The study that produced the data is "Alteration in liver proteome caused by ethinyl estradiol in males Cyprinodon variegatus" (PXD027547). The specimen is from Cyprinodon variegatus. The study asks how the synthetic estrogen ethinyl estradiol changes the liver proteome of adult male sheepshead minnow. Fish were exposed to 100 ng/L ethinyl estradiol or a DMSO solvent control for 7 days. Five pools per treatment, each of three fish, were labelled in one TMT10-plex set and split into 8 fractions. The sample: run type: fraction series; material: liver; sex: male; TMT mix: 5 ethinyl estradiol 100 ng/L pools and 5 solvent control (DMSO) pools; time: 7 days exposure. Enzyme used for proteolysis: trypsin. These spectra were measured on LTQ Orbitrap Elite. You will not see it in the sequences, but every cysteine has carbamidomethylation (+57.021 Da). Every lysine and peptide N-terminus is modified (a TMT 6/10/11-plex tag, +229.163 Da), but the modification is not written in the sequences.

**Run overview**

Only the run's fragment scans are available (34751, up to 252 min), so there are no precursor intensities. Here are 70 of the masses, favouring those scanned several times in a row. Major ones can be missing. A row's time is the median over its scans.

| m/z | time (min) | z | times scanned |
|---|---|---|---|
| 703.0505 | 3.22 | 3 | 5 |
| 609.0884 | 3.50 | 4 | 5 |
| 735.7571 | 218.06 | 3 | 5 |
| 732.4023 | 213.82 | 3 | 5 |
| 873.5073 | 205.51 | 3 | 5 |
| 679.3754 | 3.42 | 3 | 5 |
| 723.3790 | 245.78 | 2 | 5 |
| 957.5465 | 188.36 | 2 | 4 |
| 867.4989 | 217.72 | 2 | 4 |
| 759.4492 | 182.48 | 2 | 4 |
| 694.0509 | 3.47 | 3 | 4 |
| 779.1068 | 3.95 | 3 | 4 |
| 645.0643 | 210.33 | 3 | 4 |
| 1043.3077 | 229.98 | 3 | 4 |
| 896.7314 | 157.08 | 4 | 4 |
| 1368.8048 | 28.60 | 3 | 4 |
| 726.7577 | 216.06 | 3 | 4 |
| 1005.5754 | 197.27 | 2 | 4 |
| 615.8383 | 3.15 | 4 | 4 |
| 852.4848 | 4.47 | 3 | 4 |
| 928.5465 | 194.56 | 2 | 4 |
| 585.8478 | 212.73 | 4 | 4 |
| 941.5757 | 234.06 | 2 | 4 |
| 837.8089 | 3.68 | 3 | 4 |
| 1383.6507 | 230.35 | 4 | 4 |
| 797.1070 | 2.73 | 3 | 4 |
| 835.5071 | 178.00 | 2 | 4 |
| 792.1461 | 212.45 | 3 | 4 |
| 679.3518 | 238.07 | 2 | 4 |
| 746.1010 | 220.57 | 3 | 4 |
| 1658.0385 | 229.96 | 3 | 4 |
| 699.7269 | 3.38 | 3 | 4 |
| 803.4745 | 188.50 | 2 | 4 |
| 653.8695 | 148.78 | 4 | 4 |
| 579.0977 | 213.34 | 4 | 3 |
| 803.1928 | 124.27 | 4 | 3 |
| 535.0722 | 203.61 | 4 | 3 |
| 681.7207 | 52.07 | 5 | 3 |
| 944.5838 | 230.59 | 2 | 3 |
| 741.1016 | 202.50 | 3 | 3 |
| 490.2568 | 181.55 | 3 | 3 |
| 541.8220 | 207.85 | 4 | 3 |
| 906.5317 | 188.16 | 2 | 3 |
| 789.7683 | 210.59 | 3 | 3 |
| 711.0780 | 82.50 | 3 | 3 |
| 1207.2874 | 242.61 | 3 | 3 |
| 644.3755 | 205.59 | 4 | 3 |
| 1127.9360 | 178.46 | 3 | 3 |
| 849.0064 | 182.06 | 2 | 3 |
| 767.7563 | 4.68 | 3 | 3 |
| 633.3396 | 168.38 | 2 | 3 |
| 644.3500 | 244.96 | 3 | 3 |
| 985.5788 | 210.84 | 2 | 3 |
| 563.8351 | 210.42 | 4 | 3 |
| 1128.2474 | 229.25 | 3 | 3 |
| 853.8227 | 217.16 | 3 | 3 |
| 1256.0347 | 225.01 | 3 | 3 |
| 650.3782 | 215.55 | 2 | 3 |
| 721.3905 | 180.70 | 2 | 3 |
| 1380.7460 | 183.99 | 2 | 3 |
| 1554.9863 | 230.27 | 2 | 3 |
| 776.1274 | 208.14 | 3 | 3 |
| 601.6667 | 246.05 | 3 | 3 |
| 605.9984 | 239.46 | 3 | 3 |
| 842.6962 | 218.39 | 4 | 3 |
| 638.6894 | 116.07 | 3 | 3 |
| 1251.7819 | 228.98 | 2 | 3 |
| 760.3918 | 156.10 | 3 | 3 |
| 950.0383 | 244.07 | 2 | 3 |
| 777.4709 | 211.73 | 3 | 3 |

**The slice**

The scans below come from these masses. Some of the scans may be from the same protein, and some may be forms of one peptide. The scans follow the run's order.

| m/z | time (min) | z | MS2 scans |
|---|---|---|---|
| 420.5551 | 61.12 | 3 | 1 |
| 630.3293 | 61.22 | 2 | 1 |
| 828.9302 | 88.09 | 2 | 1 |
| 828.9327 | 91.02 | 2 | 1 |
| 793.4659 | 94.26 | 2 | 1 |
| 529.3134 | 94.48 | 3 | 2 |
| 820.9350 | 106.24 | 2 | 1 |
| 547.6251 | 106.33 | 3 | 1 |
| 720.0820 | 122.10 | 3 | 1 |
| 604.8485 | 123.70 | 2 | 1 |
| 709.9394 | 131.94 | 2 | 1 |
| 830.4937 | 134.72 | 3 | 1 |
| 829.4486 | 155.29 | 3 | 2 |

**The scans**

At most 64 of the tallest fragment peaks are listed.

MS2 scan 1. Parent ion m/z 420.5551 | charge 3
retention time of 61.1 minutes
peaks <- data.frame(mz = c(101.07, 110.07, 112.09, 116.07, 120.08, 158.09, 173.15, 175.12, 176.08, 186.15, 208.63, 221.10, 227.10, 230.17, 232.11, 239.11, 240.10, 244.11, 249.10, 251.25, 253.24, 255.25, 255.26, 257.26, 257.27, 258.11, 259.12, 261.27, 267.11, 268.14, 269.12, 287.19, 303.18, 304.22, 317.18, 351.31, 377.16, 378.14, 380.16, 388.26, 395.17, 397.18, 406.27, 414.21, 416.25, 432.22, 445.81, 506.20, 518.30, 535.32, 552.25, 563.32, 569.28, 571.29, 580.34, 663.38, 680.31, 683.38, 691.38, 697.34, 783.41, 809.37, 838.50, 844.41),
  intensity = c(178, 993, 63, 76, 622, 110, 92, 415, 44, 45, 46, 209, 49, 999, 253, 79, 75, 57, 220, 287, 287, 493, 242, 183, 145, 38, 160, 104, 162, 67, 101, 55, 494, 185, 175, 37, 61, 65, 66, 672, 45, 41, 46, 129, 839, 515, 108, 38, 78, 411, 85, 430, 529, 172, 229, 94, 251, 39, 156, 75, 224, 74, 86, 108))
Interpretation: WFQHEQR
Reliability: 99%
Other contenders: none
Identified fragments: 101.07 = Q immonium, 110.07 = H immonium, 112.09 = R-NH3 immonium, 120.08 = F immonium, 158.09 = y1-NH3, 175.12 = y1, 230.17 = intact tag, 239.11 = int. HE-CO, 240.10 = int. EQ-H2O, 249.10 = int. HE-H2O, 258.11 = int. EQ, 267.11 = int. HE, 303.18 = y2, 377.16 = int. QHE-H2O, 388.26 = a1, 395.17 = int. QHE, 414.21 = y3-H2O, 416.25 = b1, 432.22 = y3, 535.32 = a2, 552.25 = y4-NH3, 563.32 = b2, 569.28 = y4, 663.38 = a3, 680.31 = y5-NH3, 691.38 = b3, 697.34 = y5, 844.41 = y6

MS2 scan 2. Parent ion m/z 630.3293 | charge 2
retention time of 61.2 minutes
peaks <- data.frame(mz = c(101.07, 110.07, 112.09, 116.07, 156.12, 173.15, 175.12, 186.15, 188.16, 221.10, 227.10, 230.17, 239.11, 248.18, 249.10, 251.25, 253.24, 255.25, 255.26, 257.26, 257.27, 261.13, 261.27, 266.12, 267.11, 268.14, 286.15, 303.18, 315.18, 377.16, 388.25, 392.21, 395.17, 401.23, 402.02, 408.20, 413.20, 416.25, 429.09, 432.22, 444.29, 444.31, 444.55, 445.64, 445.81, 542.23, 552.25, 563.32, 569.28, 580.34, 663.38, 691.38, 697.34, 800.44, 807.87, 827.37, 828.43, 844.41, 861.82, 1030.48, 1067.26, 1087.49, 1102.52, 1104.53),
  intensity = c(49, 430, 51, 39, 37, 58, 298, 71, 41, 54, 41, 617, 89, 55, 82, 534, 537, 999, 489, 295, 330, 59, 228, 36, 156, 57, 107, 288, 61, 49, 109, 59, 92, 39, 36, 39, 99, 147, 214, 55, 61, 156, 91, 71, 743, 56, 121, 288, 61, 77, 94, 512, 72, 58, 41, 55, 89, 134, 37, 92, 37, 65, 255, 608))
Same neutral mass as scan 1, in a different charge state and at about the same time. The peaks in common include that scan's b2, b3, y1, y2, y3, y4, y5 and y6.
Interpretation: WFQHEQR
Reliability: 99%
Other contenders: none
Identified fragments: 101.07 = Q immonium, 110.07 = H immonium, 112.09 = R-NH3 immonium, 175.12 = y1, 230.17 = intact tag, 286.15 = y2-NH3, 303.18 = y2, 377.16 = int. QHE-H2O, 388.25 = a1, 395.17 = int. QHE, 413.20 = int. FQH, 416.25 = b1, 432.22 = y3, 542.23 = int. FQHE, 552.25 = y4-NH3, 563.32 = b2, 569.28 = y4, 663.38 = a3, 691.38 = b3, 697.34 = y5, 800.44 = a4, 827.37 = y6-NH3, 828.43 = b4, 844.41 = y6

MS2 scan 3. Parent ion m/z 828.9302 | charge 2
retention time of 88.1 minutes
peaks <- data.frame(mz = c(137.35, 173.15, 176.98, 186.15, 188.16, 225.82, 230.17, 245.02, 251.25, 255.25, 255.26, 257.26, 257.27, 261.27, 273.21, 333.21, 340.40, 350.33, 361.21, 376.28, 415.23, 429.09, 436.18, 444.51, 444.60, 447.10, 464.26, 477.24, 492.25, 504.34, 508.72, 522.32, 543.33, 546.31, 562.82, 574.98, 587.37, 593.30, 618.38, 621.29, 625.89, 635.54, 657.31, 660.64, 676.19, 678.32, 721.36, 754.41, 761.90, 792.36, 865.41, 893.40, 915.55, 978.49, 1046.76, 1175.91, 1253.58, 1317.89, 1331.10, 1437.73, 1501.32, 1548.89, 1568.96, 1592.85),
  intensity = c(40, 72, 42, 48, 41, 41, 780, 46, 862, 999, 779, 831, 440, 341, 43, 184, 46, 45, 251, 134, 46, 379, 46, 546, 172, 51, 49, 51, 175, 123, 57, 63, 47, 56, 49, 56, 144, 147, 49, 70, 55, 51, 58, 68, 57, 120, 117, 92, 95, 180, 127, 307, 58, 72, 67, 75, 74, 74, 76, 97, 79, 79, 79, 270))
Interpretation: MMEGNTLM(ox)QK
Reliability: 99%
Other contenders: none
Identified fragments: 230.17 = intact tag, 333.21 = a1, 361.21 = b1, 376.28 = y1, 464.26 = a2, 492.25 = b2, 504.34 = y2, 587.37 = y3-CH4SO, 593.30 = a3, 621.29 = b3, 678.32 = b4, 792.36 = b5, 865.41 = a6, 893.40 = b6, 915.55 = y6-CH4SO

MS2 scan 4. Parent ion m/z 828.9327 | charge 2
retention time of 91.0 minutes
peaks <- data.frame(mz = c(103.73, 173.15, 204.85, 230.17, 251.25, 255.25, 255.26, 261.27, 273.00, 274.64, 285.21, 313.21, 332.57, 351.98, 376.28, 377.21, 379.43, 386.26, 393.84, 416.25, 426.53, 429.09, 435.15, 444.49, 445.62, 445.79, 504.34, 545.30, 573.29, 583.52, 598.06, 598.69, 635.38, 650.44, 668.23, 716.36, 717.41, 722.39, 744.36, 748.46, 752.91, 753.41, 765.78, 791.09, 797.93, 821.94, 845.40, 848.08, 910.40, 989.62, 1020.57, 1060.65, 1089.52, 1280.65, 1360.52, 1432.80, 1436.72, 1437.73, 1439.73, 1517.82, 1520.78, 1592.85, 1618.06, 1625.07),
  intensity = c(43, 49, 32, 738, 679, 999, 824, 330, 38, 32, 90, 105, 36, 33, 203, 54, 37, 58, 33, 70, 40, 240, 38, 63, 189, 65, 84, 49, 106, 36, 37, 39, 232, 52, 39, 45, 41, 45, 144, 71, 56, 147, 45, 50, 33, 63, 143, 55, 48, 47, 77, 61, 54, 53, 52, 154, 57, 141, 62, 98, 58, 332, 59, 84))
Interpretation: M(ox)MEGNTLMQK
Reliability: 90%
Other contenders: none
Identified fragments: 230.17 = intact tag, 376.28 = y1, 377.21 = b1, 416.25 = y5-H2O²⁺, 504.34 = y2, 573.29 = b3-CH4SO, 635.38 = y3, 744.36 = b5-CH4SO, 748.46 = y4, 845.40 = b6-CH4SO, 1020.57 = y7, 1280.65 = y9

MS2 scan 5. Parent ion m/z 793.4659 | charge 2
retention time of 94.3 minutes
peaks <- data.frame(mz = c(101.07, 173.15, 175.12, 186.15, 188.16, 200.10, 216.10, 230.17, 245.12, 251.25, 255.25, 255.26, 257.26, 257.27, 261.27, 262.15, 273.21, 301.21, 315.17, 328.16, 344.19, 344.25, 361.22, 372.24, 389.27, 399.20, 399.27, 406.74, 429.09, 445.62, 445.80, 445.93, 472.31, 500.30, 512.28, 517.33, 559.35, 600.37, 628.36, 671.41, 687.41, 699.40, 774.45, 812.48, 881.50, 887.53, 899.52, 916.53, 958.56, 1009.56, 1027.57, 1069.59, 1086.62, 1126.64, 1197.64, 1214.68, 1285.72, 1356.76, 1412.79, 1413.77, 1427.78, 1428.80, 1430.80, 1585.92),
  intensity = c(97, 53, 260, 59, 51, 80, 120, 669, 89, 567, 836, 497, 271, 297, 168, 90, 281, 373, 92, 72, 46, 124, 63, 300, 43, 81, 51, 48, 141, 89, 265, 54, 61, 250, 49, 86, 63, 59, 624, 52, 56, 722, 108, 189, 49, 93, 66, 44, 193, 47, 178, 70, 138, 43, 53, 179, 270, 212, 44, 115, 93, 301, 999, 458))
Interpretation: AAQQAISQVVVSR
Reliability: 99%
Other contenders: none
Identified fragments: 101.07 = Q immonium, 175.12 = y1, 200.10 = int. AQ, 216.10 = int. SQ, 230.17 = intact tag, 245.12 = y2-NH3, 262.15 = y2, 273.21 = a1, 301.21 = b1, 315.17 = int. SQV, 328.16 = int. AQQ, 344.19 = y3-NH3, 344.25 = a2, 361.22 = y3, 372.24 = b2, 399.20 = int. AQQA, 472.31 = a3, 500.30 = b3, 559.35 = y5, 600.37 = a4, 628.36 = b4, 671.41 = a5, 687.41 = y6, 699.40 = b5, 774.45 = y7, 812.48 = b6, 881.50 = b7-H2O, 887.53 = y8, 899.52 = b7, 958.56 = y9, 1009.56 = b8-H2O, 1027.57 = b8, 1069.59 = y10-NH3, 1086.62 = y10, 1126.64 = b9, 1214.68 = y11, 1285.72 = y12, 1585.92 = precursor

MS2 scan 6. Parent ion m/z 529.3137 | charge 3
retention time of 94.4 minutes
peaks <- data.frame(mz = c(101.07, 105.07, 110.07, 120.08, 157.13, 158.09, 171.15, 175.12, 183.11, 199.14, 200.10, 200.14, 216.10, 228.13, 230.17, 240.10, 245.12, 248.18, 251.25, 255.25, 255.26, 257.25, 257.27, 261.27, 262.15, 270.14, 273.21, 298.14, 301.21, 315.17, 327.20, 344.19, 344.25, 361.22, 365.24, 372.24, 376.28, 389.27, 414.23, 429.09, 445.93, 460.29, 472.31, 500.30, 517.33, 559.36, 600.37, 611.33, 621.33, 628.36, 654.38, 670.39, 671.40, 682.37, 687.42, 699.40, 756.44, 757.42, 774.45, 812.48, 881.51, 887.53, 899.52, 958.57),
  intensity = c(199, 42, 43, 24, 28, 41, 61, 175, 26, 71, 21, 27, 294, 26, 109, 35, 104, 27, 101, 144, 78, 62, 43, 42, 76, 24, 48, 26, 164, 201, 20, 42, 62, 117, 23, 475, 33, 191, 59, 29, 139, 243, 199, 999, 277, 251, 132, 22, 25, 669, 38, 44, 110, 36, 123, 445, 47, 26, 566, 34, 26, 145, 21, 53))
Same neutral mass as scan 5, at another charge and at about the same time. Shared peaks include scan 5's y1, y2, y3, y5, y6, y7, y8 and y9.
Interpretation: AAQQAISQVVVSR
Reliability: 99%
Other contenders: none
Identified fragments: 101.07 = Q immonium, 158.09 = y1-NH3, 171.15 = int. VV-CO, 175.12 = y1, 199.14 = int. VV, 200.10 = int. AQ, 200.14 = int. QV-CO, 216.10 = int. SQ, 228.13 = int. QV, 230.17 = intact tag, 245.12 = y2-NH3, 262.15 = y2, 273.21 = a1, 301.21 = b1, 315.17 = int. SQV, 327.20 = int. QVV, 344.19 = y3-NH3, 344.25 = a2, 361.22 = y3, 372.24 = b2, 414.23 = int. SQVV, 460.29 = y4, 472.31 = a3, 500.30 = b3, 559.36 = y5, 600.37 = a4, 611.33 = b4-NH3, 628.36 = b4, 670.39 = y6-NH3, 671.40 = a5, 682.37 = b5-NH3, 687.42 = y6, 699.40 = b5, 756.44 = y7-H2O, 757.42 = y7-NH3, 774.45 = y7, 812.48 = b6, 881.51 = b7-H2O, 887.53 = y8, 899.52 = b7, 958.57 = y9

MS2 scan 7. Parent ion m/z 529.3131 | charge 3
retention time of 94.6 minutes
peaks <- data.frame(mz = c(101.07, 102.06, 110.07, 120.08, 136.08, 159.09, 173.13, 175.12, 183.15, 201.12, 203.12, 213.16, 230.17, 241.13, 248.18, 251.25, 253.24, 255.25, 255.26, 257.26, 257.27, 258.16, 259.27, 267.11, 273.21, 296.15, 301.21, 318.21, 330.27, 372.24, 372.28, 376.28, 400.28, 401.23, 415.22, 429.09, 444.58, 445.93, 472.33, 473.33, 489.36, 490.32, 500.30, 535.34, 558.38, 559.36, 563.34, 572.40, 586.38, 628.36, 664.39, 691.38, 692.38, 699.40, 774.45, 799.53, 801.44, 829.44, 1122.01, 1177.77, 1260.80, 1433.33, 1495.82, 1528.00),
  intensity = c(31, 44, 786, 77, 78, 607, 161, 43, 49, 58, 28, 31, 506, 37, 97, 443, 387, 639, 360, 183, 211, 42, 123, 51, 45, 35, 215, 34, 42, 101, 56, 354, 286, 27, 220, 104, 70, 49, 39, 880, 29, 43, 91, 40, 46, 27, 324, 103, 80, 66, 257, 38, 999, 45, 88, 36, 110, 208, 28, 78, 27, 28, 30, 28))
Same neutral mass as scan 5, at another charge and at about the same time. Recurring here: scan 5's b1, b2, b3, b4, b5, y1, y5 and y7.
Interpretation: AAQQAISQVVVSR
Reliability: 90%
Other contenders: none
Identified fragments: 101.07 = Q immonium, 175.12 = y1, 230.17 = intact tag, 273.21 = a1, 301.21 = b1, 372.24 = b2, 500.30 = b3, 559.36 = y5, 628.36 = b4, 699.40 = b5, 774.45 = y7

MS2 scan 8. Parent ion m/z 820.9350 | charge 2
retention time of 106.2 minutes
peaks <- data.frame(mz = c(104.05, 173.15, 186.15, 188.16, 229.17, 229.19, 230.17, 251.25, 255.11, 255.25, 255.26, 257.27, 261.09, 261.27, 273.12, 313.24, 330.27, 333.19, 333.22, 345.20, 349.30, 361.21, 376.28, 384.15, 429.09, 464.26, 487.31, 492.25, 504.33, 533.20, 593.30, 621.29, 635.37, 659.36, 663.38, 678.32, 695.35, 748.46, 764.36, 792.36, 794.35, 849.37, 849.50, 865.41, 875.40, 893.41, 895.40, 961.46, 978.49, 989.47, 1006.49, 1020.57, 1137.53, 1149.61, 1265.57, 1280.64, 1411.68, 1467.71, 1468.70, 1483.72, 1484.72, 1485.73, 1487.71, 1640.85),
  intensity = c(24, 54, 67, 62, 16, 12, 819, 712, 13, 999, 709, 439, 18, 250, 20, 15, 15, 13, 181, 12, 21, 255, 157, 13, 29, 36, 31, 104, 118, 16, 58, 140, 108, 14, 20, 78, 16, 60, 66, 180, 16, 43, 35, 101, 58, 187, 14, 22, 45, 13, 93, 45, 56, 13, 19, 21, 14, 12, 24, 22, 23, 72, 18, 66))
Against scan 3, this peptide measures about 15.99 Da lighter. Shared peaks include scan 3's b1, b2, b3, b4, b5, b6, y1 and y2.
Interpretation: MMEGNTLMQK
Reliability: 99%
Other contenders: none
Identified fragments: 104.05 = M immonium, 230.17 = intact tag, 255.11 = int. GNT-H2O, 273.12 = int. GNT, 333.22 = a1, 361.21 = b1, 376.28 = y1, 464.26 = a2, 487.31 = y2-NH3, 492.25 = b2, 504.33 = y2, 593.30 = a3, 621.29 = b3, 635.37 = y3, 678.32 = b4, 748.46 = y4, 764.36 = a5, 792.36 = b5, 849.50 = y5, 865.41 = a6, 875.40 = b6-H2O, 893.41 = b6, 978.49 = a7, 989.47 = b7-NH3, 1006.49 = b7, 1020.57 = y7, 1137.53 = b8, 1149.61 = y8, 1640.85 = precursor

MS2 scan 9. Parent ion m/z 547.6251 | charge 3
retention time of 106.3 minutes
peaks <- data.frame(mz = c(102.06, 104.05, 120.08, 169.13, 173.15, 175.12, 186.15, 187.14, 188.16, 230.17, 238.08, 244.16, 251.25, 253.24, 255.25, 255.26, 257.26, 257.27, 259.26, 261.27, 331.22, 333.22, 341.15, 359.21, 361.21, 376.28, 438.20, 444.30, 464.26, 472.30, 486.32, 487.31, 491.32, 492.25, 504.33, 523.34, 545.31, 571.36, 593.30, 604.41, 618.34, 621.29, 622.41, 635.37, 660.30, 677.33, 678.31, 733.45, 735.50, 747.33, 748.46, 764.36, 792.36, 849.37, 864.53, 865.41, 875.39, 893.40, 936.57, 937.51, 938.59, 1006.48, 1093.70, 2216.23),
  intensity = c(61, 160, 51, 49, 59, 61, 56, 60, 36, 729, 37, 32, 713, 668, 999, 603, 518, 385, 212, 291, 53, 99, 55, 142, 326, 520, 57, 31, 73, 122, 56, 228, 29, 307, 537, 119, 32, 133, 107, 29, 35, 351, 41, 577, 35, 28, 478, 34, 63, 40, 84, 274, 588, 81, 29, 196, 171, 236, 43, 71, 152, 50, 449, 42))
The same neutral mass as scan 8, at another charge and at about the same time. The peaks in common include scan 8's b4, b5, b6, b7, y1, y2, y3 and y4.
Interpretation: MMEGNTLMQK
Reliability: 99%
Other contenders: none
Identified fragments: 102.06 = E immonium, 104.05 = M immonium, 230.17 = intact tag, 244.16 = y2-NH3²⁺, 333.22 = a1, 361.21 = b1, 376.28 = y1, 464.26 = a2, 486.32 = y2-H2O, 487.31 = y2-NH3, 492.25 = b2, 504.33 = y2, 593.30 = a3, 618.34 = y3-NH3, 621.29 = b3, 635.37 = y3, 660.30 = b4-H2O, 678.31 = b4, 748.46 = y4, 764.36 = a5, 792.36 = b5, 865.41 = a6, 875.39 = b6-H2O, 893.40 = b6, 1006.48 = b7

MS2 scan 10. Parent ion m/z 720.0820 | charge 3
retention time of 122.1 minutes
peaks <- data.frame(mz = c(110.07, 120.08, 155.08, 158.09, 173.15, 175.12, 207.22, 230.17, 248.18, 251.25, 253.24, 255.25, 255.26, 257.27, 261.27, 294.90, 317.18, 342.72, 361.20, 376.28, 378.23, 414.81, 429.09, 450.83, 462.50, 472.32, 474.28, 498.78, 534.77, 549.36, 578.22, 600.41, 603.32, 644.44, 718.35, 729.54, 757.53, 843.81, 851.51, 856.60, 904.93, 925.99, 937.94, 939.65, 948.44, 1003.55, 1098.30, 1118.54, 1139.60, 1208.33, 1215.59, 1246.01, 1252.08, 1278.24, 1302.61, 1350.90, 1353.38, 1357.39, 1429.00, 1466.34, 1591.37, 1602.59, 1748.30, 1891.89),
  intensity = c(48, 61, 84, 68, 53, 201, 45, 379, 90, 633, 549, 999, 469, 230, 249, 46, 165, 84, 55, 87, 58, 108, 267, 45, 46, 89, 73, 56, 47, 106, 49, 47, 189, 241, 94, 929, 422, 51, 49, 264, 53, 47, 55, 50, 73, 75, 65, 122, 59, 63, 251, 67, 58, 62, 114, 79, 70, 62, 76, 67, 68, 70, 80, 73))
Interpretation: KGIVSPGLTEDELWR
Reliability: 99%
Other contenders: none
Identified fragments: 158.09 = y1-NH3, 175.12 = y1, 230.17 = intact tag, 361.20 = y2, 472.32 = b5²⁺, 474.28 = y3, 549.36 = b7²⁺, 603.32 = y4, 644.44 = b2, 718.35 = y5, 729.54 = a3, 757.53 = b3, 856.60 = b4, 948.44 = y7, 1118.54 = y9, 1215.59 = y10, 1302.61 = y11

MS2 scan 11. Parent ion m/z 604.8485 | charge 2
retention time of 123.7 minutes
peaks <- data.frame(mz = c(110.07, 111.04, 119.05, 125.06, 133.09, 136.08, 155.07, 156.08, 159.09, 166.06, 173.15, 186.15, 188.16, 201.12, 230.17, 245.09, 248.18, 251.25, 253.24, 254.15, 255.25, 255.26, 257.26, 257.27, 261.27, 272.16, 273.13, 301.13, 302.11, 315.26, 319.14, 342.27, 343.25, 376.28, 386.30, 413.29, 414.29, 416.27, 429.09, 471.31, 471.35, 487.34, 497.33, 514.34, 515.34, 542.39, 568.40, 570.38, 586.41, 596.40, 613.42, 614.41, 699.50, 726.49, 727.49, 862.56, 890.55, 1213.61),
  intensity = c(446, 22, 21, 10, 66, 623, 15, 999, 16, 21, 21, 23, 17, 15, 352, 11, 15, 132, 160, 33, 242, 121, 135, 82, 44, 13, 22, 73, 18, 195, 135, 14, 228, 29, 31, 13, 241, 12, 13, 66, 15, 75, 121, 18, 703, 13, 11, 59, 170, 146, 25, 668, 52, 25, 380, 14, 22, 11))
Interpretation: IATVLYYH
Reliability: 99%
Other contenders: none
Identified fragments: 110.07 = H immonium, 136.08 = Y immonium, 156.08 = y1, 201.12 = int. TV, 230.17 = intact tag, 254.15 = int. ATV-H2O, 272.16 = int. ATV, 301.13 = y2-H2O, 315.26 = a1, 319.14 = y2, 343.25 = b1, 386.30 = a2, 414.29 = b2, 487.34 = a3, 497.33 = b3-H2O, 515.34 = b3, 586.41 = a4, 596.40 = b4-H2O, 614.41 = b4, 699.50 = a5, 727.49 = b5, 862.56 = a6, 890.55 = b6

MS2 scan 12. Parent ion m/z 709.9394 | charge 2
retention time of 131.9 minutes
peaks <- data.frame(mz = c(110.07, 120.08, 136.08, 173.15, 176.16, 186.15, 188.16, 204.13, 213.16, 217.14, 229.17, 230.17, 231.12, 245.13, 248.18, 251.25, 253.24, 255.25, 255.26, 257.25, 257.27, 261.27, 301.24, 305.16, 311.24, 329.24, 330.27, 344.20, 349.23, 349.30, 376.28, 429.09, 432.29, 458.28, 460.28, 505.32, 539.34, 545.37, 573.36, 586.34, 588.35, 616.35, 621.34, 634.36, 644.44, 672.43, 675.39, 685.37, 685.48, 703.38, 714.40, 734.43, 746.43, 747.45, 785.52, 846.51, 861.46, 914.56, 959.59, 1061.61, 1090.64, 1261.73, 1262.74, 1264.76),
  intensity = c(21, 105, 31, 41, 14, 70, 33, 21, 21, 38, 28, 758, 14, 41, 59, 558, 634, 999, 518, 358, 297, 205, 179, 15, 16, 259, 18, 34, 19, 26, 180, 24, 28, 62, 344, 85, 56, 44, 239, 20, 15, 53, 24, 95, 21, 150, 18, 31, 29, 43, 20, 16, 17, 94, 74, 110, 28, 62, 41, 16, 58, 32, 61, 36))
Interpretation: VMIVLEEK
Reliability: 99%
Other contenders: none
Identified fragments: 230.17 = intact tag, 301.24 = a1, 329.24 = b1, 344.20 = int. MIV, 376.28 = y1, 432.29 = a2, 460.28 = b2, 505.32 = y2, 545.37 = a3, 573.36 = b3, 616.35 = y3-H2O, 634.36 = y3, 644.44 = a4, 672.43 = b4, 747.45 = y4, 785.52 = b5, 846.51 = y5, 914.56 = b6, 959.59 = y6, 1090.64 = y7

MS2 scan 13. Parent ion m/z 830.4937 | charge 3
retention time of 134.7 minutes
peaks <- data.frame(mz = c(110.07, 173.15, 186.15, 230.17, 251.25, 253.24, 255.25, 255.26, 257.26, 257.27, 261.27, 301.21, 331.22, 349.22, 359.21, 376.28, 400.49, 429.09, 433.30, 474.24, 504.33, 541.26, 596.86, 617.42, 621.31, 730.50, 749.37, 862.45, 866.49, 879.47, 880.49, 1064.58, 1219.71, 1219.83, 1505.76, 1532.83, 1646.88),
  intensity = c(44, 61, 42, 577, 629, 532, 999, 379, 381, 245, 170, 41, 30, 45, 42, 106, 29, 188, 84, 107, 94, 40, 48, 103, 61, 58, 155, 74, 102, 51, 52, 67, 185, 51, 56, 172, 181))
Interpretation: EDFQIKPTDNLILAGK
Reliability: 99%
Other contenders: none
Identified fragments: 230.17 = intact tag, 331.22 = a1, 359.21 = b1, 376.28 = y1, 433.30 = y2, 474.24 = b2, 504.33 = y3, 541.26 = int. PTDNL, 617.42 = y4, 621.31 = b3, 730.50 = y5, 749.37 = b4, 862.45 = b5, 880.49 = b11²⁺, 1219.71 = b6, 1532.83 = b9, 1646.88 = b10

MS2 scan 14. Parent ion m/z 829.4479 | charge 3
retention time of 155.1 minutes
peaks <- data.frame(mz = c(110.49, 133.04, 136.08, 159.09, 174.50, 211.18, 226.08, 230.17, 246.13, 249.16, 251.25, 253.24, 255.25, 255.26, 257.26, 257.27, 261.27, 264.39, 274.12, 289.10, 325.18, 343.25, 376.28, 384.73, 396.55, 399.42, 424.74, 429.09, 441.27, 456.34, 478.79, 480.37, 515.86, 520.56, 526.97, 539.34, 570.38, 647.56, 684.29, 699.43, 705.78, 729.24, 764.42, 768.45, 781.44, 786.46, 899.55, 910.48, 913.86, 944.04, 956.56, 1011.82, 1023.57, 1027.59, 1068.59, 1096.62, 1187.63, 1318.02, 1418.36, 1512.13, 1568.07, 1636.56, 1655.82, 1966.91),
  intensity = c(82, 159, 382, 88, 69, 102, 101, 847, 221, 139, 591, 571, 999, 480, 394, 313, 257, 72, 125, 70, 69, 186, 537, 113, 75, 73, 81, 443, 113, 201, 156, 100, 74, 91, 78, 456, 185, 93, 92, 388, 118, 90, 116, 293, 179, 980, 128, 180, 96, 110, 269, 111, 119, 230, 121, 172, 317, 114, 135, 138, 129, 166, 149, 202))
Interpretation: IINESIGACLYLENQYK
Reliability: 99%
Other contenders: none
Identified fragments: 133.04 = C(cam) immonium, 136.08 = Y immonium, 230.17 = intact tag, 289.10 = int. GAC, 343.25 = b1, 376.28 = y1, 456.34 = b2, 539.34 = y2, 570.38 = b3, 699.43 = b4, 764.42 = y4-NH3, 768.45 = b5-H2O, 781.44 = y4, 786.46 = b5, 899.55 = b6, 910.48 = y5, 956.56 = b7, 1023.57 = y6, 1027.59 = b8, 1187.63 = b9

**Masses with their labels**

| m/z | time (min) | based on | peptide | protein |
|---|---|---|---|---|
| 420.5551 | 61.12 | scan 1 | WFQHEQR | Glutathione S-transferase rho (A0A3Q2E7S7) |
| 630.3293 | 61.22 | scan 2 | WFQHEQR | Glutathione S-transferase rho (A0A3Q2E7S7) |
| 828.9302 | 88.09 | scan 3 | MMEGNTLM(ox)QK | Glutathione S-transferase rho (A0A3Q2E7S7) |
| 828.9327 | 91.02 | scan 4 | M(ox)MEGNTLMQK | Glutathione S-transferase rho (A0A3Q2E7S7) |
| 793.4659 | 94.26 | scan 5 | AAQQAISQVVVSR | Sidoreflexin (A0A3Q2D955) |
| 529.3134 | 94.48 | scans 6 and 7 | AAQQAISQVVVSR | Sidoreflexin (A0A3Q2D955) |
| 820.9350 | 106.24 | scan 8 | MMEGNTLMQK | Glutathione S-transferase rho (A0A3Q2E7S7) |
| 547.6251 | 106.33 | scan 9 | MMEGNTLMQK | Glutathione S-transferase rho (A0A3Q2E7S7) |
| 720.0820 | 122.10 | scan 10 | KGIVSPGLTEDELWR | Sidoreflexin (A0A3Q2D955) |
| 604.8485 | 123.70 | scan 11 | IATVLYYH | Glutathione S-transferase rho (A0A3Q2E7S7) |
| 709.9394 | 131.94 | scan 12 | VMIVLEEK | Glutathione S-transferase rho (A0A3Q2E7S7) |
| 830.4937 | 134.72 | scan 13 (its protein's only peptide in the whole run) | EDFQIKPTDNLILAGK | Periodic tryptophan protein 1 homolog (A0A3Q2FWP2) (rests on one peptide) |
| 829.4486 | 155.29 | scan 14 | IINESIGACLYLENQYK | Glutathione S-transferase rho (A0A3Q2E7S7) |

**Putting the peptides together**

- Scans 1, 2, 3, 4, 8, 9, 11, 12 and 14: 5 peptides of Glutathione S-transferase rho (A0A3Q2E7S7). These scans cover residues 19-26, 66-82, 103-120 and 212-218 of its 225 residues.
- Scans 5, 6, 7 and 10: 2 peptides of Sidoreflexin (A0A3Q2D955). These scans cover residues 56-70 and 221-233 of its 322 residues.